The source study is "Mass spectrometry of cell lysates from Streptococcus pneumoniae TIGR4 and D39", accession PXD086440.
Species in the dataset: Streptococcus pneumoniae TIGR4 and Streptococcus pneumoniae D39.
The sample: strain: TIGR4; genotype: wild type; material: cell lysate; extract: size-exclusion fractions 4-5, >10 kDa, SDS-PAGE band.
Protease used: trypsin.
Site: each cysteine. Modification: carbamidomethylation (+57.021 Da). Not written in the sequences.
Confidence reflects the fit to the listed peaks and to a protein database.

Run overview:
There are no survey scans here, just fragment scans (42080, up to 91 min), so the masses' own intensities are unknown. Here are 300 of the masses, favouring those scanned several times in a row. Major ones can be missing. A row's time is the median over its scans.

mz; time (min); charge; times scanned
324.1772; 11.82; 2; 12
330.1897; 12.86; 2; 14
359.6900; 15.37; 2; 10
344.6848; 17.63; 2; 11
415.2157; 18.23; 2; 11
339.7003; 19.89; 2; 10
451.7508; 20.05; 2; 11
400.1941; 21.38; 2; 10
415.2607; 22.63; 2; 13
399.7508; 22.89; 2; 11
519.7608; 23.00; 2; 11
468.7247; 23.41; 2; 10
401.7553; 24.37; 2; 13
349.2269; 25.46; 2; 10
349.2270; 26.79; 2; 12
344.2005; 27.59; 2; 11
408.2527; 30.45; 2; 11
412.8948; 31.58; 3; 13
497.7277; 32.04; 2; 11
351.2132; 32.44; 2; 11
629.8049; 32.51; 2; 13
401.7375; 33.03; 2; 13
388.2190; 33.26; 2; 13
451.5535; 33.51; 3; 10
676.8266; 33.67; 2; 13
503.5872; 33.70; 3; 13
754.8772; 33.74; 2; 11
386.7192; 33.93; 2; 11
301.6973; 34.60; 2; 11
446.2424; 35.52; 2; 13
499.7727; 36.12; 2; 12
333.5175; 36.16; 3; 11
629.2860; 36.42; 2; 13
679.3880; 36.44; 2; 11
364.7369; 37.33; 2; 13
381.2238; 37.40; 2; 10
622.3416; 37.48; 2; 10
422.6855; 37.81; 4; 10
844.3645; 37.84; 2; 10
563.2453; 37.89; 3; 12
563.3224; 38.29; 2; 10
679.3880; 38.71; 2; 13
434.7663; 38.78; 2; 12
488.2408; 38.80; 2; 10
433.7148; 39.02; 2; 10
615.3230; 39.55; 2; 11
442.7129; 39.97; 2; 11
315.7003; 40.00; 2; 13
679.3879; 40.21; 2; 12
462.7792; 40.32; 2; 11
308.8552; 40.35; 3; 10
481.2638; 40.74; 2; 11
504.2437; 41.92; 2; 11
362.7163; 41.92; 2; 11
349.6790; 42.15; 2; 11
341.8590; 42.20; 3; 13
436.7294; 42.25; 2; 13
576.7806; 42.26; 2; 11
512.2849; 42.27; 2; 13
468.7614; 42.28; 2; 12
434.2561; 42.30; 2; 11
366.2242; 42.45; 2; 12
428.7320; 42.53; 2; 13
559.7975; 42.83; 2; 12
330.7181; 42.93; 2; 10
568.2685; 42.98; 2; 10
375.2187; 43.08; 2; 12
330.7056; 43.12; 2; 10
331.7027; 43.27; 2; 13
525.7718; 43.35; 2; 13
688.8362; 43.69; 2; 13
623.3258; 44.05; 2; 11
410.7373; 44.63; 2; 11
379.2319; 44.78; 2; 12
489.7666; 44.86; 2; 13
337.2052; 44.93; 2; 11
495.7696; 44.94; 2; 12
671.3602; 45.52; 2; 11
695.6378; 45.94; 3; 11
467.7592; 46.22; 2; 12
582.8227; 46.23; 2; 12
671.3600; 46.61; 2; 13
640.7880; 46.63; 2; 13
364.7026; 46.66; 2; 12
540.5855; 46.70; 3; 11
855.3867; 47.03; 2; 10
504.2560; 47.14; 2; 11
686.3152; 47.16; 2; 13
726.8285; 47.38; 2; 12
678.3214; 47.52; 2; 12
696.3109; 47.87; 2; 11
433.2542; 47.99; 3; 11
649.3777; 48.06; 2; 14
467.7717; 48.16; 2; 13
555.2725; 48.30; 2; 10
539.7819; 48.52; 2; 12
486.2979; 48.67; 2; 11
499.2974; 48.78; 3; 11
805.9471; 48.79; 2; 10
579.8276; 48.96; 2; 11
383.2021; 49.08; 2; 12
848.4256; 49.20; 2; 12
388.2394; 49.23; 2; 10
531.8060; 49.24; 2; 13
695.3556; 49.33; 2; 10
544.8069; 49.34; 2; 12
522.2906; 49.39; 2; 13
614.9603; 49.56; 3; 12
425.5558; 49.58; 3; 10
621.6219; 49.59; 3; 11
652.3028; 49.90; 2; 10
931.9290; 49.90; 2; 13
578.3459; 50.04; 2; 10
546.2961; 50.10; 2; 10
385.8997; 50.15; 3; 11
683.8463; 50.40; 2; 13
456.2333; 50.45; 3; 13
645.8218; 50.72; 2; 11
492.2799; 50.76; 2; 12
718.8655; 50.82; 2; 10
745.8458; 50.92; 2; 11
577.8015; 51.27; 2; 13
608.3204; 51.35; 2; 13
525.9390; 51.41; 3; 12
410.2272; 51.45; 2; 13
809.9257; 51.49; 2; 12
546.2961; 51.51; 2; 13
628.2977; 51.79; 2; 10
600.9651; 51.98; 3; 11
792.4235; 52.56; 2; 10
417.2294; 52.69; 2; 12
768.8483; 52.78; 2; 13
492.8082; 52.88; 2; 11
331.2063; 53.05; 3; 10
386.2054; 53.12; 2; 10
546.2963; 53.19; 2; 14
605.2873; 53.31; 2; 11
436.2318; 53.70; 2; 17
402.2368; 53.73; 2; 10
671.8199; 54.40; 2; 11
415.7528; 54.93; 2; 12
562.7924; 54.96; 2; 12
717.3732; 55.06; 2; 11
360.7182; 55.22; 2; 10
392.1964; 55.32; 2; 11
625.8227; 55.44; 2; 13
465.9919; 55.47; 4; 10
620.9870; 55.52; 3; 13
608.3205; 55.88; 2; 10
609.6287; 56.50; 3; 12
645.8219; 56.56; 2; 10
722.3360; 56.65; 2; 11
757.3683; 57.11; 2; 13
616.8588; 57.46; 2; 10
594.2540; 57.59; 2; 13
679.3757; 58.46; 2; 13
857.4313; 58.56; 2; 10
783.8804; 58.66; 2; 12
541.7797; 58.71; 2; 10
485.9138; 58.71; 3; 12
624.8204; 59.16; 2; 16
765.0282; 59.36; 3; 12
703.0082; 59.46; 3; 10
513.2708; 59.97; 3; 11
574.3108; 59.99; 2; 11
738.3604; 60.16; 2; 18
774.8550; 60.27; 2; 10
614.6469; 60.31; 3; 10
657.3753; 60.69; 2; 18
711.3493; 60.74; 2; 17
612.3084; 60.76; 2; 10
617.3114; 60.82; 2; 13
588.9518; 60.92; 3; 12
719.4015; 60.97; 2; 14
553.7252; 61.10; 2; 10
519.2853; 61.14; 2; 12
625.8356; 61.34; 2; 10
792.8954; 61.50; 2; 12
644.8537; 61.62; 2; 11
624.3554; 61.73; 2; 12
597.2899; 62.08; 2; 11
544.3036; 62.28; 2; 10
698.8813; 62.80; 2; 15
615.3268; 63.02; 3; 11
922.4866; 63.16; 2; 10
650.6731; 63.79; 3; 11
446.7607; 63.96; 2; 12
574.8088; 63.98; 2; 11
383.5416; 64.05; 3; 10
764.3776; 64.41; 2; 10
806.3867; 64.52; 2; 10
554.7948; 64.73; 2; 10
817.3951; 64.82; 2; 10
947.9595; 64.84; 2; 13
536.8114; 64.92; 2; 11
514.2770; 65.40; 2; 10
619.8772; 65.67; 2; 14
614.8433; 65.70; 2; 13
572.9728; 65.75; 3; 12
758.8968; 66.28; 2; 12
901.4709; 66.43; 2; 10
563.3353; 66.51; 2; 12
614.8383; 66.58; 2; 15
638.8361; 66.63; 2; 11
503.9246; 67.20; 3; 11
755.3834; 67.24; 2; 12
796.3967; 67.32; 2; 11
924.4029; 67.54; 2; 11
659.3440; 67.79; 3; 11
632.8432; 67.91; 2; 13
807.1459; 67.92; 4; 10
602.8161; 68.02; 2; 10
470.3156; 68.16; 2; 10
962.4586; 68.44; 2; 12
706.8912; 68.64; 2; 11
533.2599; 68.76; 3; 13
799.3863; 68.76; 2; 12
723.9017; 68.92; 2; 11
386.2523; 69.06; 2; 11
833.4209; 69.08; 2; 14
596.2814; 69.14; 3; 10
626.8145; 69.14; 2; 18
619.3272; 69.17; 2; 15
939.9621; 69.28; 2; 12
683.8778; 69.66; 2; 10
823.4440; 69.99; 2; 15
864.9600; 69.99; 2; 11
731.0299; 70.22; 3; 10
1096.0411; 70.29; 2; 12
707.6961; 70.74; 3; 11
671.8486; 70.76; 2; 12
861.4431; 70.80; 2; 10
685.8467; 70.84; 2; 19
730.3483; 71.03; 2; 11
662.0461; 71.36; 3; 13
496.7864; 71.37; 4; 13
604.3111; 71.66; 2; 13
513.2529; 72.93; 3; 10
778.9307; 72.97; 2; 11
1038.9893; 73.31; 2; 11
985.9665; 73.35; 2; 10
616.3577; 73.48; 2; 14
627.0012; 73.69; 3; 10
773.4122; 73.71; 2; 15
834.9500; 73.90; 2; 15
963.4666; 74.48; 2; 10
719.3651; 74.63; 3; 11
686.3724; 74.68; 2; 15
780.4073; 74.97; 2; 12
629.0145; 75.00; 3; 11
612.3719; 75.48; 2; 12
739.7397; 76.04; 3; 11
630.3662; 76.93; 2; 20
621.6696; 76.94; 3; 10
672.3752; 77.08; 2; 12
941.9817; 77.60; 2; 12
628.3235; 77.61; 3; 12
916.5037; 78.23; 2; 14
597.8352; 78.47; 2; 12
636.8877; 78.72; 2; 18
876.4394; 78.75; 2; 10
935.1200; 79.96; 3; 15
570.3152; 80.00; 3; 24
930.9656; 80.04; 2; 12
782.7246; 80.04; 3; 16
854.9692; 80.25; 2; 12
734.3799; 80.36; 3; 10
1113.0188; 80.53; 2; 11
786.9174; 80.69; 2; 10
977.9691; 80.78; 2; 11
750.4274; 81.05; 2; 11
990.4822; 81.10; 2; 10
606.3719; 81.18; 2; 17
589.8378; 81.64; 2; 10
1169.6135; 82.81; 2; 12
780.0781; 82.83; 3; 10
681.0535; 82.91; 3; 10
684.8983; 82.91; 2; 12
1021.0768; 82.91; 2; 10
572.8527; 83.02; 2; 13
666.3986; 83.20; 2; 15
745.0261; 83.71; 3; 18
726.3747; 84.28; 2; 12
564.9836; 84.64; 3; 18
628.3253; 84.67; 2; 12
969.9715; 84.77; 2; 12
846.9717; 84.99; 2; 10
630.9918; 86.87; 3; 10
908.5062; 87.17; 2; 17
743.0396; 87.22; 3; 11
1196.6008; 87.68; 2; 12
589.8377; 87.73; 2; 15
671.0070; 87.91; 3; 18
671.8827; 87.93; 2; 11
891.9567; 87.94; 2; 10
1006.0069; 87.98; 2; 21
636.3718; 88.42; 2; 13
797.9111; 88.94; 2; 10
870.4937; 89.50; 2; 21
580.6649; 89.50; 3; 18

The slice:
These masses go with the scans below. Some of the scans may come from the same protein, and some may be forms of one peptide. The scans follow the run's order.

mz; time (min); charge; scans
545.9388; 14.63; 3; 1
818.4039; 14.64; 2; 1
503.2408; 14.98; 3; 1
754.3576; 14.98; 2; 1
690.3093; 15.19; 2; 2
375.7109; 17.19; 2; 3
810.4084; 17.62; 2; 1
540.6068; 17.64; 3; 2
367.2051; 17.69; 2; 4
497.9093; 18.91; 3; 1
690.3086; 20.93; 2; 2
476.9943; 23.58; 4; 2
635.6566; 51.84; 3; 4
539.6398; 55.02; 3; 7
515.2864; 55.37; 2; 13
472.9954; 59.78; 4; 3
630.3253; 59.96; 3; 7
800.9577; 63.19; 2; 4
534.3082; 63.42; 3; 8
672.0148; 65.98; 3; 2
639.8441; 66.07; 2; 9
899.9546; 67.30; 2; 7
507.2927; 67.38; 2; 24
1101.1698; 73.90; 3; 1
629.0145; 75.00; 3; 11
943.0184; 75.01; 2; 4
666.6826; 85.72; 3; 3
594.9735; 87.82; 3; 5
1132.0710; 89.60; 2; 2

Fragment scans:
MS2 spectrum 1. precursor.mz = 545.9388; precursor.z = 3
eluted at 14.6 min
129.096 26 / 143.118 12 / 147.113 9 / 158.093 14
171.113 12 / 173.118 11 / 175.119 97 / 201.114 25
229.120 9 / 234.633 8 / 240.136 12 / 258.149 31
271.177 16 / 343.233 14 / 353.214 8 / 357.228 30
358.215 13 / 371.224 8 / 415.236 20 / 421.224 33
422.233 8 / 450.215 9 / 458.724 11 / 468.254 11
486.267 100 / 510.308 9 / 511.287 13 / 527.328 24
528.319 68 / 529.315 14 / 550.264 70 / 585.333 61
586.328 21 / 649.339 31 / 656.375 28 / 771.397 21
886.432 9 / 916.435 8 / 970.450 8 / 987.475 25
Annotated peaks:
175.119,y1
421.224,y3
550.264,y4
649.339,y5
585.333,b5
916.435,b8
458.724,b8 2+
987.475,b9
158.093,y1-NH3
486.267,y4-CH4SO
656.375,y6-CH4SO
771.397,y7-CH4SO
886.432,y8-CH4SO
450.215,b8-NH3 2+
970.450,b9-NH3
Sequence: KKAEQTDDAVEVM[Oxidation]R 90%
Source protein: DhaL domain-containing protein (SP_0443, A0A0H2UNS2)

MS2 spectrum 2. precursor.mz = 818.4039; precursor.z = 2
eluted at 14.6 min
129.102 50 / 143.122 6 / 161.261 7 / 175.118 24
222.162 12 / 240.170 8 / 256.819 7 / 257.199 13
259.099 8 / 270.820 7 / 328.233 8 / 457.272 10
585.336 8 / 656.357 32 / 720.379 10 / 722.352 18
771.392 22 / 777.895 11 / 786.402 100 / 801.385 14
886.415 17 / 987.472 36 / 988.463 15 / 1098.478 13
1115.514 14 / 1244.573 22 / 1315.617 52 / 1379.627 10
The same neutral mass as scan 1, in a different charge state and at about the same time. The peaks in common include that scan's b5, b9 and y1.
Annotated peaks:
175.118,y1
720.379,y6
1379.627,y12
257.199,b2
328.233,b3
457.272,b4
585.336,b5
987.472,b9
1244.573,y11-CH4SO
1315.617,y12-CH4SO
240.170,b2-NH3
722.352,b13-H2O 2+
786.402,parent-CH4SO 2+
Sequence: KKAEQTDDAVEVM[Oxidation]R 99%
Source protein: DhaL domain-containing protein (SP_0443, A0A0H2UNS2)

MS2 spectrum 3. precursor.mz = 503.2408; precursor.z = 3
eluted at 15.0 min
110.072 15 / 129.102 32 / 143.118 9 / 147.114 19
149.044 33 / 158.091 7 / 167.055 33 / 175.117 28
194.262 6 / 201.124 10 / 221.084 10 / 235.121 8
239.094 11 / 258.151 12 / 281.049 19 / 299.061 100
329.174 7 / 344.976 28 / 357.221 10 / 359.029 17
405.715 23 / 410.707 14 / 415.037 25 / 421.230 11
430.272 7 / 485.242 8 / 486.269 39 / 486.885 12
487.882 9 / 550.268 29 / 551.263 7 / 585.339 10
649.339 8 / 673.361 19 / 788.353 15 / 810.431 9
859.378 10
Compared with scan 1, this peptide measures about 128.09 Da lighter. The peaks in common include scan 1's y1, y3, y4 and y5. Moved by the same mass: that scan's b8 to 788.353 (b7 here), b9 to 859.378 (b8 here).
Annotated peaks:
175.117,y1
421.230,y3
550.268,y4
649.339,y5
788.353,b7
859.378,b8
158.091,y1-NH3
486.269,y4-CH4SO
585.339,y5-CH4SO
Sequence: KAEQTDDAVEVM[Oxidation]R 90%
Source protein: DhaL domain-containing protein (SP_0443, A0A0H2UNS2)

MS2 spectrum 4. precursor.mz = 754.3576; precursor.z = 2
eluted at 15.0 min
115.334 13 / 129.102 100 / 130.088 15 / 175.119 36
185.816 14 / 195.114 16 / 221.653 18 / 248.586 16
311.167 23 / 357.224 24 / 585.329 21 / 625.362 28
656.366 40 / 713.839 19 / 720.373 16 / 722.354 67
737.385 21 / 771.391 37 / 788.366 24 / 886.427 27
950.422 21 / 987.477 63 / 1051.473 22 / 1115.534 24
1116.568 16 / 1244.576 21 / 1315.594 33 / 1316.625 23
Annotated peaks:
175.119,y1
720.373,y6
950.422,y8
1051.473,y9
357.224,y3-CH4SO
886.427,y8-CH4SO
987.477,y9-CH4SO
1115.534,y10-CH4SO
1244.576,y11-CH4SO
311.167,b3-H2O
1315.594,b12-H2O
722.354,parent-CH4SO 2+
Sequence: KAEQTDDAVEVM[Oxidation]R 90%
Source protein: DhaL domain-containing protein (SP_0443, A0A0H2UNS2)

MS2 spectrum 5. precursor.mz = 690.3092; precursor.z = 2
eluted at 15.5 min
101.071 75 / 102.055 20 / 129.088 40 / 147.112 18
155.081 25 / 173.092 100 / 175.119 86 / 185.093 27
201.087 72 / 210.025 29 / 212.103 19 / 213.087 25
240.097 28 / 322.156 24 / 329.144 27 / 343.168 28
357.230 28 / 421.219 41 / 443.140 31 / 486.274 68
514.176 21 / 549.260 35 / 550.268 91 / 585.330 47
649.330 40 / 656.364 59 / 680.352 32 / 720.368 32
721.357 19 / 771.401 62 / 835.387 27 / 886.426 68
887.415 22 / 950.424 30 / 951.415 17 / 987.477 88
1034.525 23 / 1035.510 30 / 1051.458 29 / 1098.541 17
Against scan 3, the neutral mass is about 128.10 Da lighter. Shared peaks include scan 3's y1, y3, y4 and y5.
Annotated peaks:
175.119,y1
322.156,y2
421.219,y3
550.268,y4
649.330,y5
720.368,y6
835.387,y7
950.424,y8
1051.458,y9
201.087,b2
329.144,b3
585.330,y5-CH4SO
771.401,y7-CH4SO
886.426,y8-CH4SO
987.477,y9-CH4SO
173.092,a2
101.071,Q immonium
102.055,E immonium
Sequence: AEQTDDAVEVM[Oxidation]R 99%
Source protein: DhaL domain-containing protein (SP_0443, A0A0H2UNS2)

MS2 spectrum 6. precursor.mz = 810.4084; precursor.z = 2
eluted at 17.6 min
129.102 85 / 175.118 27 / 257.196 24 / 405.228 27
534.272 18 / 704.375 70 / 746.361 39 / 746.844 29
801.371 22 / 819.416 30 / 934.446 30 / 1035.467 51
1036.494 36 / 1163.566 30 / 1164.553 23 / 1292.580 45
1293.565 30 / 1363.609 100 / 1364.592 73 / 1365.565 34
Against scan 2, this peptide measures about 15.99 Da lighter. The peaks in common include that scan's b2 and y1. Moved by the same mass: scan 2's y6 to 704.375, y12 to 1363.609.
Annotated peaks:
175.118,y1
405.228,y3
534.272,y4
704.375,y6
819.416,y7
934.446,y8
1035.467,y9
1292.580,y11
1363.609,y12
746.361,y13 2+
257.196,b2
Sequence: KKAEQTDDAVEVMR 99%
Source protein: DhaL domain-containing protein (SP_0443, A0A0H2UNS2)

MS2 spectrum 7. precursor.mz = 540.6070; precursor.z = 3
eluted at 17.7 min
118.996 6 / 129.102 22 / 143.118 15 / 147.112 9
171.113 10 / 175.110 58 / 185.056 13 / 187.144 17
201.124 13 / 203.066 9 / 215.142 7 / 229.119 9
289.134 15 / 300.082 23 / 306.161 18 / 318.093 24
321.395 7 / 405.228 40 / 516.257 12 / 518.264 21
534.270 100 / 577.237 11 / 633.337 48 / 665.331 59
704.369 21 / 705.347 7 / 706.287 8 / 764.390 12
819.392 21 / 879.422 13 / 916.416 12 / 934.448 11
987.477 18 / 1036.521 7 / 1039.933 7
Same neutral mass as scan 6, in a different charge state and at about the same time. Recurring here: that scan's y3, y4, y6 and y8.
Annotated peaks:
306.161,y2
405.228,y3
534.270,y4
633.337,y5
704.369,y6
819.392,y7
934.448,y8
129.102,b2 2+
987.477,b9
289.134,y2-NH3
516.257,y4-H2O
916.416,y8-H2O
143.118,internal-AV-CO
171.113,internal-AV
201.124,internal-VE-CO
229.119,internal-VE
Sequence: KKAEQTDDAVEVMR 99%
Source protein: DhaL domain-containing protein (SP_0443, A0A0H2UNS2)

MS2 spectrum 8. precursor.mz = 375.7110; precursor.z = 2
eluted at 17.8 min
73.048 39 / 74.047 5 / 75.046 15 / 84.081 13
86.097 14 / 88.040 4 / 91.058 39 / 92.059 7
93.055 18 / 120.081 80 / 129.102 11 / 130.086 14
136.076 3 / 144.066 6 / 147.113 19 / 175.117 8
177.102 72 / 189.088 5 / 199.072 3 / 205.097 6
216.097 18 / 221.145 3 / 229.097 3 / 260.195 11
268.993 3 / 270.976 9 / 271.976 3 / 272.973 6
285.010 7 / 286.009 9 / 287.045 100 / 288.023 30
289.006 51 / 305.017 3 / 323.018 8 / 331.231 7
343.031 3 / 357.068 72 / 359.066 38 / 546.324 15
Annotated peaks:
147.113,y1
260.195,y2
331.231,y3
546.324,y5
205.097,b2
129.102,y1-H2O
130.086,y1-NH3
177.102,a2
84.081,K-NH3 immonium
86.097,L/I immonium
120.081,F immonium
Sequence: GFSQAIK 35%
Source protein: DhaL domain-containing protein (SP_0443, A0A0H2UNS2), if the peptide is right

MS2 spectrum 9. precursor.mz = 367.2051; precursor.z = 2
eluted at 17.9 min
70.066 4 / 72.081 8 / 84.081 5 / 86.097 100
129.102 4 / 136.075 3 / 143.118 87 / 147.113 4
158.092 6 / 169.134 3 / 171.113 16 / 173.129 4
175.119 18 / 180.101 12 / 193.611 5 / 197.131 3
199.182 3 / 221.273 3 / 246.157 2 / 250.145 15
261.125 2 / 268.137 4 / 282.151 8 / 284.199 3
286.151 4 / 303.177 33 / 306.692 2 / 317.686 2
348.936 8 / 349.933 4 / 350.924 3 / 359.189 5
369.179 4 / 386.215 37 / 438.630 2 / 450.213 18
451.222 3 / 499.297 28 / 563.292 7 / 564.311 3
Annotated peaks:
175.119,y1
246.157,y2
303.177,y3
450.213,y4
563.292,y5
282.151,y5 2+
171.113,b2
284.199,b3
158.092,y1-NH3
286.151,y3-NH3
386.215,y4-CH4SO
499.297,y5-CH4SO
143.118,a2
261.125,internal-LM[Oxidation]
86.097,L/I immonium
Sequence: GLLM[Oxidation]GAR 99%
Source protein: DhaL domain-containing protein (SP_0443, A0A0H2UNS2)

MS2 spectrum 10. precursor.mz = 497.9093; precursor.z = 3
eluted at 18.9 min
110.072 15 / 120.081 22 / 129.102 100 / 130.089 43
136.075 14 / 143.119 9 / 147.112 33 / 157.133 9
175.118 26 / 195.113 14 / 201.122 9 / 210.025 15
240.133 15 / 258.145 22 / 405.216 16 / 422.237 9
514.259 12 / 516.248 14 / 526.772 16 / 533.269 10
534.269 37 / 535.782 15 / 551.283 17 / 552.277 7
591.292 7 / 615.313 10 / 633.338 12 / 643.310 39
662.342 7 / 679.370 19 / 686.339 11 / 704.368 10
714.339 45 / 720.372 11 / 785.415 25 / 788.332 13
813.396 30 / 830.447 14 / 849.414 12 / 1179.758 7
Compared with scan 3, the neutral mass is about 15.99 Da lighter. The peaks in common include that scan's y1. Shifted by that mass: that scan's y4 to 534.269, y5 to 633.338.
Annotated peaks:
175.118,y1
534.269,y4
633.338,y5
704.368,y6
788.332,b7
Sequence: KAEQTDDAVEVMR 90%
Source protein: DhaL domain-containing protein (SP_0443, A0A0H2UNS2)
Looks chimeric with: LRDEEAVKEFQK (3+, m/z 497.93): y1 147.112, y3 422.237, b4 514.259, y4 551.283, y5 679.370, b6 714.339

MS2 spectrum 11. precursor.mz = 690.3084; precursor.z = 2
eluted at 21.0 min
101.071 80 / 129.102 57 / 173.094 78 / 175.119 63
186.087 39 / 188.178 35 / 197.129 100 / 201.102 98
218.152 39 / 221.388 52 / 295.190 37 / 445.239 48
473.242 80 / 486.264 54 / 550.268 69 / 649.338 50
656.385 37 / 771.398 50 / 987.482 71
The same precursor as scan 5, but 5 min later. Recurring here: scan 5's y1, y4 and y5.
Annotated peaks:
175.119,y1
550.268,y4
649.338,y5
486.264,y4-CH4SO
771.398,y7-CH4SO
173.094,a2
101.071,Q immonium
Sequence: AEQTDDAVEVM[Oxidation]R 90%
Source protein: DhaL domain-containing protein (SP_0443, A0A0H2UNS2)

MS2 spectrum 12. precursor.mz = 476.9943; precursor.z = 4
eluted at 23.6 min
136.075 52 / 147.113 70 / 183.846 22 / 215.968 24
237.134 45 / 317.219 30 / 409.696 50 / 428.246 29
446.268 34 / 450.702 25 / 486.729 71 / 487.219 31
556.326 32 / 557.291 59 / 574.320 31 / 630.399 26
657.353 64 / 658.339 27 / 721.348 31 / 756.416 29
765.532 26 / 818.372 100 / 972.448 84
Annotated peaks:
147.113,y1
317.219,y3
446.268,y4
721.348,y6
237.134,b2
574.320,b5
818.372,b7
409.696,b7 2+
972.448,b9
486.729,b9 2+
428.246,y4-H2O
557.291,y5-NH3
657.353,y6-CH4SO
Sequence: VHVHTEDPGLVM[Oxidation]QEGLK 99%
Source protein: DhaL domain-containing protein (SP_0443, A0A0H2UNS2)

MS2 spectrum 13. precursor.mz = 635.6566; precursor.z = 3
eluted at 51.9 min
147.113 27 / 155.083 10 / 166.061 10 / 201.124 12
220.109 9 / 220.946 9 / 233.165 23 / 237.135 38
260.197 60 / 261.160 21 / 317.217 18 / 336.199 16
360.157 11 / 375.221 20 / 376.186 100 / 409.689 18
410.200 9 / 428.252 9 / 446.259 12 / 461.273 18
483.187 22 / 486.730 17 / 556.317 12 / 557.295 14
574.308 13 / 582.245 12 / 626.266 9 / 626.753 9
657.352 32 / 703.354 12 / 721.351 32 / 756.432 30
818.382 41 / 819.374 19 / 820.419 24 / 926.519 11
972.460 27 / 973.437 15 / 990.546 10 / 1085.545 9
The same neutral mass as scan 12, at another charge, but 28 min later. The peaks in common include that scan's b7, b7 2+, b9, b9 2+, y1, y3, y4 and y6.
Annotated peaks:
147.113,y1
260.197,y2
317.217,y3
446.259,y4
721.351,y6
820.419,y7
990.546,y9
237.135,b2
336.199,b3
574.308,b5
703.354,b6
818.382,b7
409.689,b7 2+
972.460,b9
486.730,b9 2+
1085.545,b10
428.252,y4-H2O
556.317,y5-H2O
557.295,y5-NH3
155.083,internal-PG
483.187,internal-HTED
Sequence: VHVHTEDPGLVM[Oxidation]QEGLK 99%
Source protein: DhaL domain-containing protein (SP_0443, A0A0H2UNS2)

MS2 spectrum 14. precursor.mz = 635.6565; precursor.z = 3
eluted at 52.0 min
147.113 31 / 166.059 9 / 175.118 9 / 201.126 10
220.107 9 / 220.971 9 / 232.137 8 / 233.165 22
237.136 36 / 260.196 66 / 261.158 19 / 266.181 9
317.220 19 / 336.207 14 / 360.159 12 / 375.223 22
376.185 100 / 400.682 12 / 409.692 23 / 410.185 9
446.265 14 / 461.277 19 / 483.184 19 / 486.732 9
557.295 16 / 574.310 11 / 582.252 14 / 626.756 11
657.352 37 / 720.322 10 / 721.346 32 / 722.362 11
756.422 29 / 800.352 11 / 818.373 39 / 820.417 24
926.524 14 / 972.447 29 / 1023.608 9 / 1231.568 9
The same precursor as scan 13 and at about the same time. The peaks in common include scan 13's b9, b9 2+, y1, y2, y3, y4, y6 and y7.
Annotated peaks:
147.113,y1
260.196,y2
317.220,y3
446.265,y4
721.346,y6
820.417,y7
237.136,b2
336.207,b3
574.310,b5
818.373,b7
409.692,b7 2+
972.447,b9
486.732,b9 2+
557.295,y5-NH3
657.352,y6-CH4SO
756.422,y7-CH4SO
926.524,y9-CH4SO
400.682,b7-H2O 2+
483.184,internal-HTED
Sequence: VHVHTEDPGLVM[Oxidation]QEGLK 99%
Source protein: DhaL domain-containing protein (SP_0443, A0A0H2UNS2)

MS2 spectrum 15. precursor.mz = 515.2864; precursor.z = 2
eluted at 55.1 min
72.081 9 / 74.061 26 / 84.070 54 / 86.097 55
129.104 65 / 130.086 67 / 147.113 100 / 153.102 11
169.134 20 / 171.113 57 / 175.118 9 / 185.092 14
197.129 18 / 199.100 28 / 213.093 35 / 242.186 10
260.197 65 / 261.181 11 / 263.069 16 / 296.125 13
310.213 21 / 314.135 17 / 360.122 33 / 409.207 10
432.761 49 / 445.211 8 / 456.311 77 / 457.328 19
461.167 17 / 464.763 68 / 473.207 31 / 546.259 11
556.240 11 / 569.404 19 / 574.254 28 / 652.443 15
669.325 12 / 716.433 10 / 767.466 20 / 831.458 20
Annotated peaks:
147.113,y1
260.197,y2
456.311,y4
569.404,y5
716.433,y6
831.458,y7
464.763,y8 2+
314.135,b3
461.167,b4
574.254,b5
129.104,y1-H2O
130.086,y1-NH3
242.186,y2-H2O
652.443,y6-CH4SO
767.466,y7-CH4SO
432.761,y8-CH4SO 2+
296.125,b3-H2O
556.240,b5-H2O
74.061,a1
171.113,a2
546.259,a5
169.134,internal-PV-CO
197.129,internal-PV
263.069,internal-DM[Oxidation]
310.213,internal-LPV
360.122,internal-PDM[Oxidation]
473.207,internal-PDM[Oxidation]L
669.325,internal-PDM[Oxidation]LPV
72.081,V immonium
86.097,L/I immonium
Sequence: TPDM[Oxidation]LPVLK 99%
Source protein: DhaL domain-containing protein (SP_0443, A0A0H2UNS2)

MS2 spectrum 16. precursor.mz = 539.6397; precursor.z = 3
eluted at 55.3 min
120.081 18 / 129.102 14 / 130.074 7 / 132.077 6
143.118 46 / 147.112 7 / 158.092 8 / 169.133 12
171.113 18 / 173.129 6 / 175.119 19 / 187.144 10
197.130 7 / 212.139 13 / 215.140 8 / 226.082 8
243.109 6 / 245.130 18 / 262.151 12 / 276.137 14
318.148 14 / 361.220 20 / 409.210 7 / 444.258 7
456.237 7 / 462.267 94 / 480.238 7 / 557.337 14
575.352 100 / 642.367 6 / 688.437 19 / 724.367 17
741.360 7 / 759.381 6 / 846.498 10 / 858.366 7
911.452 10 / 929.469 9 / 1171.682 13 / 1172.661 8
Annotated peaks:
175.119,y1
262.151,y2
361.220,y3
462.267,y4
575.352,y5
688.437,y6
846.498,y8
171.113,b2
318.148,b3
642.367,b6
929.469,b9
158.092,y1-NH3
444.258,y4-H2O
557.337,y5-H2O
456.237,b9-H2O 2+
143.118,a2
169.133,internal-PV-CO
187.144,internal-TI-CO
197.130,internal-PV
215.140,internal-TI
276.137,internal-M[Oxidation]K
Sequence: AVM[Oxidation]KPVEGTILTVSR 99%
Source protein: DhaL domain-containing protein (SP_0443, A0A0H2UNS2)

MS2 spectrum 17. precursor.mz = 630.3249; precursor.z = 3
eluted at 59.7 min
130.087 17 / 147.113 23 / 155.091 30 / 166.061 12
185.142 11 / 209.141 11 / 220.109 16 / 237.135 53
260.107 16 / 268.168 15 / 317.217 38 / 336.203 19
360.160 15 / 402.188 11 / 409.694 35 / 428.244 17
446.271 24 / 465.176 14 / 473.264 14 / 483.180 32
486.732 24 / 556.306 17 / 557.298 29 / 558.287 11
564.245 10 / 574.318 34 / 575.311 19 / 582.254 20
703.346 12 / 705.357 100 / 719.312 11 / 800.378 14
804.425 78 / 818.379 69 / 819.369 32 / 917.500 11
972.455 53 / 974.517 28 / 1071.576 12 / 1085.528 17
Compared with scan 14, this peptide measures about 15.99 Da lighter. The peaks in common include that scan's b3, b5, b7, b7 2+, b9, b9 2+, y1 and y3. Shifted by that mass: scan 14's y6 to 705.357, y7 to 804.425.
Annotated peaks:
147.113,y1
317.217,y3
705.357,y6
804.425,y7
917.500,y8
974.517,y9
1071.576,y10
237.135,b2
336.203,b3
473.264,b4
574.318,b5
703.346,b6
818.379,b7
409.694,b7 2+
972.455,b9
486.732,b9 2+
1085.528,b10
130.087,y1-NH3
428.244,y4-H2O
557.298,y5-NH3
556.306,b5-H2O
800.378,b7-H2O
209.141,a2
260.107,internal-MQ
268.168,internal-PGL
483.180,internal-HTED
Sequence: VHVHTEDPGLVMQEGLK 99%
Source protein: DhaL domain-containing protein (SP_0443, A0A0H2UNS2)

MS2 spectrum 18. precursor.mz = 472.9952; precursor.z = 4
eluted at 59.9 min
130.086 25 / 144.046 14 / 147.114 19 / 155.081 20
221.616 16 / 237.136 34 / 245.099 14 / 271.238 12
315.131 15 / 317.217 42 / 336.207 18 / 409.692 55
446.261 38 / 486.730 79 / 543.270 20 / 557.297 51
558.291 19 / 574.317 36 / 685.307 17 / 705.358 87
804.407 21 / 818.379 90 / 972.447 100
Same neutral mass as scan 17, at another charge and at about the same time. Recurring here: that scan's b5, b7, b7 2+, b9, b9 2+, y1, y3 and y6.
Annotated peaks:
147.114,y1
317.217,y3
446.261,y4
705.358,y6
237.136,b2
336.207,b3
574.317,b5
818.379,b7
409.692,b7 2+
972.447,b9
486.730,b9 2+
543.270,b10 2+
130.086,y1-NH3
557.297,y5-NH3
155.081,internal-PG
315.131,internal-QEG
Sequence: VHVHTEDPGLVMQEGLK 99%
Source protein: DhaL domain-containing protein (SP_0443, A0A0H2UNS2)

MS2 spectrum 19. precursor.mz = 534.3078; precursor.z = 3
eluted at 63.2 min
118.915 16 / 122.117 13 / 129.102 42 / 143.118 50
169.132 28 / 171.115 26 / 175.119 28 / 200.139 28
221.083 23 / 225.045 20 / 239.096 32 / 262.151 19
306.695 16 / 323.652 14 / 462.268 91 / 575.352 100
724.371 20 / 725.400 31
Against scan 16, this peptide measures about 16.00 Da lighter. The peaks in common include that scan's b2, y1, y2, y4 and y5.
Annotated peaks:
175.119,y1
262.151,y2
462.268,y4
575.352,y5
171.115,b2
143.118,a2
Sequence: AVMKPVEGTILTVSR 90%
Source protein: DhaL domain-containing protein (SP_0443, A0A0H2UNS2)

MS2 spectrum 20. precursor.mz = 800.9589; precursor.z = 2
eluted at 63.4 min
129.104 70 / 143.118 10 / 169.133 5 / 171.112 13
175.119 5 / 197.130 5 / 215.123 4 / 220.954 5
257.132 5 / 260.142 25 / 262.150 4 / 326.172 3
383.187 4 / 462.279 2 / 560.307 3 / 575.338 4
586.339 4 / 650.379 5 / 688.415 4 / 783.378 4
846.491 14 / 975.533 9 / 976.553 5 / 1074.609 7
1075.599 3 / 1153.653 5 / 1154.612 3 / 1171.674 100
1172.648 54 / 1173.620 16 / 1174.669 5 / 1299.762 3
The same neutral mass as scan 19, at another charge and at about the same time. The peaks in common include scan 19's b2, y1, y2 and y5.
Annotated peaks:
175.119,y1
262.150,y2
575.338,y5
846.491,y8
975.533,y9
1074.609,y10
1171.674,y11
586.339,y11 2+
1299.762,y12
650.379,y12 2+
171.112,b2
1153.653,y11-H2O
143.118,a2
260.142,internal-MK
326.172,internal-PVE
383.187,internal-PVEG
Sequence: AVMKPVEGTILTVSR 99%
Source protein: DhaL domain-containing protein (SP_0443, A0A0H2UNS2)

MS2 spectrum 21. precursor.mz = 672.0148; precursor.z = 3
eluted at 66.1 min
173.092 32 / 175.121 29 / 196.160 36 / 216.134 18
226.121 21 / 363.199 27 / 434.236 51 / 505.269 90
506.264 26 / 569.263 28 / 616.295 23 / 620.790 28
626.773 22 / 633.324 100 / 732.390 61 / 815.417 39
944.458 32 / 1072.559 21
Annotated peaks:
175.121,y1
363.199,y3
434.236,y4
505.269,y5
633.324,y6
732.390,y7
216.134,b2
616.295,y6-NH3
Sequence: SKITTSLFQEM[Oxidation]VQAASTR 90%
Source protein: DhaL domain-containing protein (SP_0443, A0A0H2UNS2)

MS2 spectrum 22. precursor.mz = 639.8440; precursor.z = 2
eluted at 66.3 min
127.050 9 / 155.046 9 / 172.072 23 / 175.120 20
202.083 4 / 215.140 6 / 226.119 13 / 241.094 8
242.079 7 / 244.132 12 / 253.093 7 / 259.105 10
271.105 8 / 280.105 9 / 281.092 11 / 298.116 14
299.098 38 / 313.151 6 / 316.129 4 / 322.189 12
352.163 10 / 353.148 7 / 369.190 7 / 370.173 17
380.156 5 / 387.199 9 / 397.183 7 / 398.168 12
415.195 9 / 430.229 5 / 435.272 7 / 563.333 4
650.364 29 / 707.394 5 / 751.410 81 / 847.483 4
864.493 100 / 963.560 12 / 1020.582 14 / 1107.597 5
Annotated peaks:
175.120,y1
322.189,y2
435.272,y3
563.333,y4
650.364,y5
751.410,y6
864.493,y7
963.560,y8
1020.582,y9
172.072,b2
259.105,b3
316.129,b4
415.195,b5
155.046,b2-NH3
241.094,b3-H2O
242.079,b3-NH3
298.116,b4-H2O
299.098,b4-NH3
397.183,b5-H2O
398.168,b5-NH3
387.199,a5
202.083,internal-NS
215.140,internal-IT
430.229,internal-ITSQ
Sequence: GNSGVITSQLFR 99%
Source protein: DhaL domain-containing protein (SP_0443, A0A0H2UNS2)

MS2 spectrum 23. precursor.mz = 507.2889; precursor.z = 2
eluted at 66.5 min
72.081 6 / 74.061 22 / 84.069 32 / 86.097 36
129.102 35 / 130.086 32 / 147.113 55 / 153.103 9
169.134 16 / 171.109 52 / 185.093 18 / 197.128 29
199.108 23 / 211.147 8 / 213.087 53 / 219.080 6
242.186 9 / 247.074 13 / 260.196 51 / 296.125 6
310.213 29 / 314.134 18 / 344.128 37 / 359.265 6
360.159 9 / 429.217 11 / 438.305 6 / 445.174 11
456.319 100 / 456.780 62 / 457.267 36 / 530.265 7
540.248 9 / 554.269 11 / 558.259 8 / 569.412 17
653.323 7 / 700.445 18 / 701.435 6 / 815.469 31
Relative to scan 15, the neutral mass is about 15.99 Da lighter. The peaks in common include scan 15's b3, y1, y2 and y4. Moved by the same mass: that scan's b4 to 445.174, b5 to 558.259, y6 to 700.445, y7 to 815.469.
Annotated peaks:
147.113,y1
260.196,y2
359.265,y3
456.319,y4
700.445,y6
815.469,y7
199.108,b2
314.134,b3
445.174,b4
558.259,b5
129.102,y1-H2O
130.086,y1-NH3
242.186,y2-H2O
438.305,y4-H2O
296.125,b3-H2O
540.248,b5-H2O
74.061,a1
530.265,a5
169.134,internal-PV-CO
185.093,internal-PD-CO
197.128,internal-PV
213.087,internal-PD
219.080,internal-DM-CO
247.074,internal-DM
310.213,internal-LPV
344.128,internal-PDM
360.159,internal-DML
72.081,V immonium
86.097,L/I immonium
Sequence: TPDMLPVLK 99%
Source protein: DhaL domain-containing protein (SP_0443, A0A0H2UNS2)

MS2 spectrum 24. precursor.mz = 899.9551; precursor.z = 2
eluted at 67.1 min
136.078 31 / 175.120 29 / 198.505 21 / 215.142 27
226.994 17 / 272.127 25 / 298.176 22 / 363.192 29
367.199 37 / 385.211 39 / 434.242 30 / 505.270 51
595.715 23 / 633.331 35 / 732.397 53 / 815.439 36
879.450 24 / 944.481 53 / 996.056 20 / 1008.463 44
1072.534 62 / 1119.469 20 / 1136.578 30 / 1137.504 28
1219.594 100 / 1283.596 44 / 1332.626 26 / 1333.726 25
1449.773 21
Compared with scan 21, this peptide measures about 215.13 Da lighter. The peaks in common include that scan's y1, y3, y4, y5, y6 and y7.
Annotated peaks:
175.120,y1
363.192,y3
434.242,y4
505.270,y5
633.331,y6
732.397,y7
879.450,y8
1008.463,y9
1283.596,y11
215.142,b2
815.439,y8-CH4SO
944.481,y9-CH4SO
1072.534,y10-CH4SO
298.176,b3-H2O
385.211,b4-H2O
Sequence: ITTSLFQEM[Oxidation]VQAASTR 99%
Source protein: DhaL domain-containing protein (SP_0443, A0A0H2UNS2)

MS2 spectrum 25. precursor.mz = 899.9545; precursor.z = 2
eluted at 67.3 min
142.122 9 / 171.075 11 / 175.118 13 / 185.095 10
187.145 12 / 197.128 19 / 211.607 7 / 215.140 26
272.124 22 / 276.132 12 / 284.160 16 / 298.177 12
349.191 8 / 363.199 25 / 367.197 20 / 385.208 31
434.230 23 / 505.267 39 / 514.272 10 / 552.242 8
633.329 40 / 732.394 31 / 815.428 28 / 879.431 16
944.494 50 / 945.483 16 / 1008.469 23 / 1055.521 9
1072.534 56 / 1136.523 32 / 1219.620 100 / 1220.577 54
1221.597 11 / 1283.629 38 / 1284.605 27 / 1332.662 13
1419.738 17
Same precursor as scan 24 and at about the same time. Shared peaks include scan 24's y1, y3, y4, y5, y6, y7, y8 and y9.
Annotated peaks:
175.118,y1
363.199,y3
434.230,y4
505.267,y5
633.329,y6
732.394,y7
879.431,y8
1008.469,y9
1136.523,y10
1283.629,y11
215.140,b2
815.428,y8-CH4SO
1072.534,y10-CH4SO
197.128,b2-H2O
298.177,b3-H2O
385.208,b4-H2O
187.145,a2
276.132,internal-FQ
Sequence: ITTSLFQEM[Oxidation]VQAASTR 99%
Source protein: DhaL domain-containing protein (SP_0443, A0A0H2UNS2)

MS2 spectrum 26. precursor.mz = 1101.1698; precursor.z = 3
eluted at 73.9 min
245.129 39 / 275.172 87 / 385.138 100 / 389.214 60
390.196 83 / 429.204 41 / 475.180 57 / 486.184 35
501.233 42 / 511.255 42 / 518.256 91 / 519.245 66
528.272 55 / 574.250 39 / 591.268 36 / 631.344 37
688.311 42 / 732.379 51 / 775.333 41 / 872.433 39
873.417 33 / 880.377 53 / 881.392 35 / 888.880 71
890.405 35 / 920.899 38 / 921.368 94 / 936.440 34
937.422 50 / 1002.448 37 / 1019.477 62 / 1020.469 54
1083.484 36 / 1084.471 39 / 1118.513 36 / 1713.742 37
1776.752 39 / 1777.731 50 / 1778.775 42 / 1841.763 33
Annotated peaks:
275.172,y3
389.214,y4
518.256,y5
631.344,y6
732.379,y7
936.440,y9
1083.484,y10
920.899,y18 2+
591.268,b5
1019.477,b9
501.233,y5-NH3
475.180,b4-NH3
574.250,b5-NH3
775.333,b7-NH3
1002.448,b9-NH3
385.138,internal-PDGD
486.184,internal-PDGDT
Sequence: QAEYVNSLNVFPVPDGDTGTNM[Oxidation]GM[Oxidation]TIENGAK 90%
Source protein: DhaL domain-containing protein (SP_0443, A0A0H2UNS2)

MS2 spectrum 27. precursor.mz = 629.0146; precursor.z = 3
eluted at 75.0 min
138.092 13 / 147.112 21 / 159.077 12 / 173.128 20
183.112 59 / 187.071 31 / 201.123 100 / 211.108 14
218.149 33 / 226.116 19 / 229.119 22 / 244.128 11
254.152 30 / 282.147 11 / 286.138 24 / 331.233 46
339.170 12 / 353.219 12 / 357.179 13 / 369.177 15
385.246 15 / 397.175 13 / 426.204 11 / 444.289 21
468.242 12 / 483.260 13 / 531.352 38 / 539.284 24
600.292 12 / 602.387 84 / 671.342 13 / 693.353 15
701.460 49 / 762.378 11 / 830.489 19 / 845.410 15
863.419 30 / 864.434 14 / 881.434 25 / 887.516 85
Annotated peaks:
147.112,y1
218.149,y2
331.233,y3
531.352,y5
602.387,y6
701.460,y7
830.489,y8
887.516,y9
229.119,b2
211.108,b2-H2O
282.147,b3-H2O
397.175,b4-H2O
693.353,b7-H2O
881.434,b9-H2O
201.123,a2
159.077,internal-AS
187.071,internal-AD
244.128,internal-DK
286.138,internal-VAD
357.179,internal-PAST
385.246,internal-ASIL
Sequence: EVADKPASTVGEVASILAK 99%
Source protein: DhaL domain-containing protein (SP_0443, A0A0H2UNS2)

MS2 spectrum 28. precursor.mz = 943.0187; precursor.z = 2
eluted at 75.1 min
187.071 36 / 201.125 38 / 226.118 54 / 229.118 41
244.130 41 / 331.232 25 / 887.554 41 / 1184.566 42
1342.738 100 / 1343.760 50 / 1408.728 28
Annotated peaks:
331.232,y3
1342.738,y14
229.118,b2
1184.566,b12
201.125,a2
187.071,internal-AD
244.130,internal-DK
Sequence: EVADKPASTVGEVASILAK 60%
Source protein: DhaL domain-containing protein (SP_0443, A0A0H2UNS2), if the peptide is right

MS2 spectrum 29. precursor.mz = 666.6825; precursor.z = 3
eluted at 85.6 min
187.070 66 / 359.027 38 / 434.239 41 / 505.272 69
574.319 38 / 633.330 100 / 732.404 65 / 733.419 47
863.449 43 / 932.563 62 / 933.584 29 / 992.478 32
Relative to scan 21, the neutral mass is about 16.00 Da lighter. Shared peaks include that scan's y4, y5, y6 and y7.
Annotated peaks:
434.239,y4
505.272,y5
633.330,y6
732.404,y7
863.449,y8
992.478,y9
Sequence: SKITTSLFQEMVQAASTR 90%
Source protein: DhaL domain-containing protein (SP_0443, A0A0H2UNS2)

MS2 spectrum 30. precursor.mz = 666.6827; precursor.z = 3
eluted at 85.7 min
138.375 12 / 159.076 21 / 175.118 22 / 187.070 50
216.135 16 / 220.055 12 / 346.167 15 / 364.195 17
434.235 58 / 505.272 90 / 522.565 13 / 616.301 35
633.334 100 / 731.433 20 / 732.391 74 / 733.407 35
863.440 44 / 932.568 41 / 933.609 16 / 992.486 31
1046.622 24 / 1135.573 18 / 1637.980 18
The same precursor as scan 29 and at about the same time. Shared peaks include that scan's y4, y5, y6, y7, y8 and y9.
Annotated peaks:
175.118,y1
434.235,y4
505.272,y5
633.334,y6
732.391,y7
863.440,y8
992.486,y9
216.135,b2
731.433,b7
346.167,y3-NH3
616.301,y6-NH3
159.076,internal-AS
Sequence: SKITTSLFQEMVQAASTR 99%
Source protein: DhaL domain-containing protein (SP_0443, A0A0H2UNS2)

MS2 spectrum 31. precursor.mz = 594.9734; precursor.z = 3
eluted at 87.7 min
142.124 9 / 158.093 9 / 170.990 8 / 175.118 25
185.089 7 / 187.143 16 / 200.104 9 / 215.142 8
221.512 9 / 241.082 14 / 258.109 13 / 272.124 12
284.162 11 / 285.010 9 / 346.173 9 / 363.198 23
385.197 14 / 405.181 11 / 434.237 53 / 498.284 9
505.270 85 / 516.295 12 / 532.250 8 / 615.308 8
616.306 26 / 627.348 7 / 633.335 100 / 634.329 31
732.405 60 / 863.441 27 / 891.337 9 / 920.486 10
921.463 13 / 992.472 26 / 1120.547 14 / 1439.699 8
Compared with scan 25, this peptide measures about 16.00 Da lighter. The peaks in common include scan 25's b2, y1, y3, y4, y5, y6 and y7. Shifted by that mass: scan 25's y8 to 863.441, y9 to 992.472, y10 to 1120.547.
Annotated peaks:
175.118,y1
363.198,y3
434.237,y4
505.270,y5
633.335,y6
732.405,y7
863.441,y8
992.472,y9
1120.547,y10
215.142,b2
516.295,b5
920.486,b8
158.093,y1-NH3
346.173,y3-NH3
616.306,y6-NH3
498.284,b5-H2O
187.143,a2
200.104,internal-QA
258.109,internal-QE
Sequence: ITTSLFQEMVQAASTR 99%
Source protein: DhaL domain-containing protein (SP_0443, A0A0H2UNS2)

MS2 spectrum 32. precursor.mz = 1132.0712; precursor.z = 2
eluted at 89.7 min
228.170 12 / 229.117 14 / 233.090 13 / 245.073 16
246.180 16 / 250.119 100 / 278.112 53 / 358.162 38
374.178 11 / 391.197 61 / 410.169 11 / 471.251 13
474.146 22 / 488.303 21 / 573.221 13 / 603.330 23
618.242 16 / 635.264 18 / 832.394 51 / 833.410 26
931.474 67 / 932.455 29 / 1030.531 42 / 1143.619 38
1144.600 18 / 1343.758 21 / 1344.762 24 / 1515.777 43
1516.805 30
Annotated peaks:
246.180,y2
488.303,y4
603.330,y5
832.394,y7
931.474,y8
1030.531,y9
1143.619,y10
1343.758,y12
1515.777,y14
278.112,b2
391.197,b3
635.264,b5
228.170,y2-H2O
618.242,b5-NH3
250.119,a2
229.117,internal-LD
245.073,internal-DE
474.146,internal-NDDE
1344.762,y12 M+1
Sequence: NYLDELGDSLLVVNDDEIVK 99%
Source protein: DhaL domain-containing protein (SP_0443, A0A0H2UNS2)

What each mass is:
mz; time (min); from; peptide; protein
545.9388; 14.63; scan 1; KKAEQTDDAVEVM[Oxidation]R; DhaL domain-containing protein (A0A0H2UNS2)
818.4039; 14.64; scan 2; KKAEQTDDAVEVM[Oxidation]R; DhaL domain-containing protein (A0A0H2UNS2)
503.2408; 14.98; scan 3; KAEQTDDAVEVM[Oxidation]R; DhaL domain-containing protein (A0A0H2UNS2)
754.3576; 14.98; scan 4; KAEQTDDAVEVM[Oxidation]R; DhaL domain-containing protein (A0A0H2UNS2)
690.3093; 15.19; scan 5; AEQTDDAVEVM[Oxidation]R; DhaL domain-containing protein (A0A0H2UNS2)
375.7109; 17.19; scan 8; GFSQAIK (only a guess); DhaL domain-containing protein (A0A0H2UNS2), if the peptide is right
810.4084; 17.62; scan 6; KKAEQTDDAVEVMR; DhaL domain-containing protein (A0A0H2UNS2)
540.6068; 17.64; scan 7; KKAEQTDDAVEVMR; DhaL domain-containing protein (A0A0H2UNS2)
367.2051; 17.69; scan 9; GLLM[Oxidation]GAR; DhaL domain-containing protein (A0A0H2UNS2)
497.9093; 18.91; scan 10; KAEQTDDAVEVMR; DhaL domain-containing protein (A0A0H2UNS2)
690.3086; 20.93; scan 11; AEQTDDAVEVM[Oxidation]R; DhaL domain-containing protein (A0A0H2UNS2)
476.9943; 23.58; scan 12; VHVHTEDPGLVM[Oxidation]QEGLK; DhaL domain-containing protein (A0A0H2UNS2)
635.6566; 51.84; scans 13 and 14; VHVHTEDPGLVM[Oxidation]QEGLK; DhaL domain-containing protein (A0A0H2UNS2)
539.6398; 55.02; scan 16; AVM[Oxidation]KPVEGTILTVSR; DhaL domain-containing protein (A0A0H2UNS2)
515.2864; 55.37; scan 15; TPDM[Oxidation]LPVLK; DhaL domain-containing protein (A0A0H2UNS2)
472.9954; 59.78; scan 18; VHVHTEDPGLVMQEGLK; DhaL domain-containing protein (A0A0H2UNS2)
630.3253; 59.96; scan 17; VHVHTEDPGLVMQEGLK; DhaL domain-containing protein (A0A0H2UNS2)
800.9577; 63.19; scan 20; AVMKPVEGTILTVSR; DhaL domain-containing protein (A0A0H2UNS2)
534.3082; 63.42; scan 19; AVMKPVEGTILTVSR; DhaL domain-containing protein (A0A0H2UNS2)
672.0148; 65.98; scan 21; SKITTSLFQEM[Oxidation]VQAASTR; DhaL domain-containing protein (A0A0H2UNS2)
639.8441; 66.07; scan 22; GNSGVITSQLFR; DhaL domain-containing protein (A0A0H2UNS2)
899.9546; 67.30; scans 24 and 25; ITTSLFQEM[Oxidation]VQAASTR; DhaL domain-containing protein (A0A0H2UNS2)
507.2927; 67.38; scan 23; TPDMLPVLK; DhaL domain-containing protein (A0A0H2UNS2)
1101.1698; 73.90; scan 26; QAEYVNSLNVFPVPDGDTGTNM[Oxidation]GM[Oxidation]TIENGAK; DhaL domain-containing protein (A0A0H2UNS2)
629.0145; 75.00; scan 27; EVADKPASTVGEVASILAK; DhaL domain-containing protein (A0A0H2UNS2)
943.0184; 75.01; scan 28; EVADKPASTVGEVASILAK (uncertain); DhaL domain-containing protein (A0A0H2UNS2), if the peptide is right
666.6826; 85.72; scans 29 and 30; SKITTSLFQEMVQAASTR; DhaL domain-containing protein (A0A0H2UNS2)
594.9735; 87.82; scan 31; ITTSLFQEMVQAASTR; DhaL domain-containing protein (A0A0H2UNS2)
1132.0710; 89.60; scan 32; NYLDELGDSLLVVNDDEIVK; DhaL domain-containing protein (A0A0H2UNS2)

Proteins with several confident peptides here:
- Scans 1, 2, 3, 4, 5, 6, 7, 9, 10, 11, 12, 13, 14, 15, 16, 17, 18, 19, 20, 21, 22, 23, 24, 25, 26, 27, 29, 30, 31 and 32: 13 peptides of DhaL domain-containing protein (SP_0443, A0A0H2UNS2). These scans cover residues 2-19, 23-91, 122-136, 144-157, 170-178 and 268-304 of its 555 residues. Scans 8 and 28 may belong here too.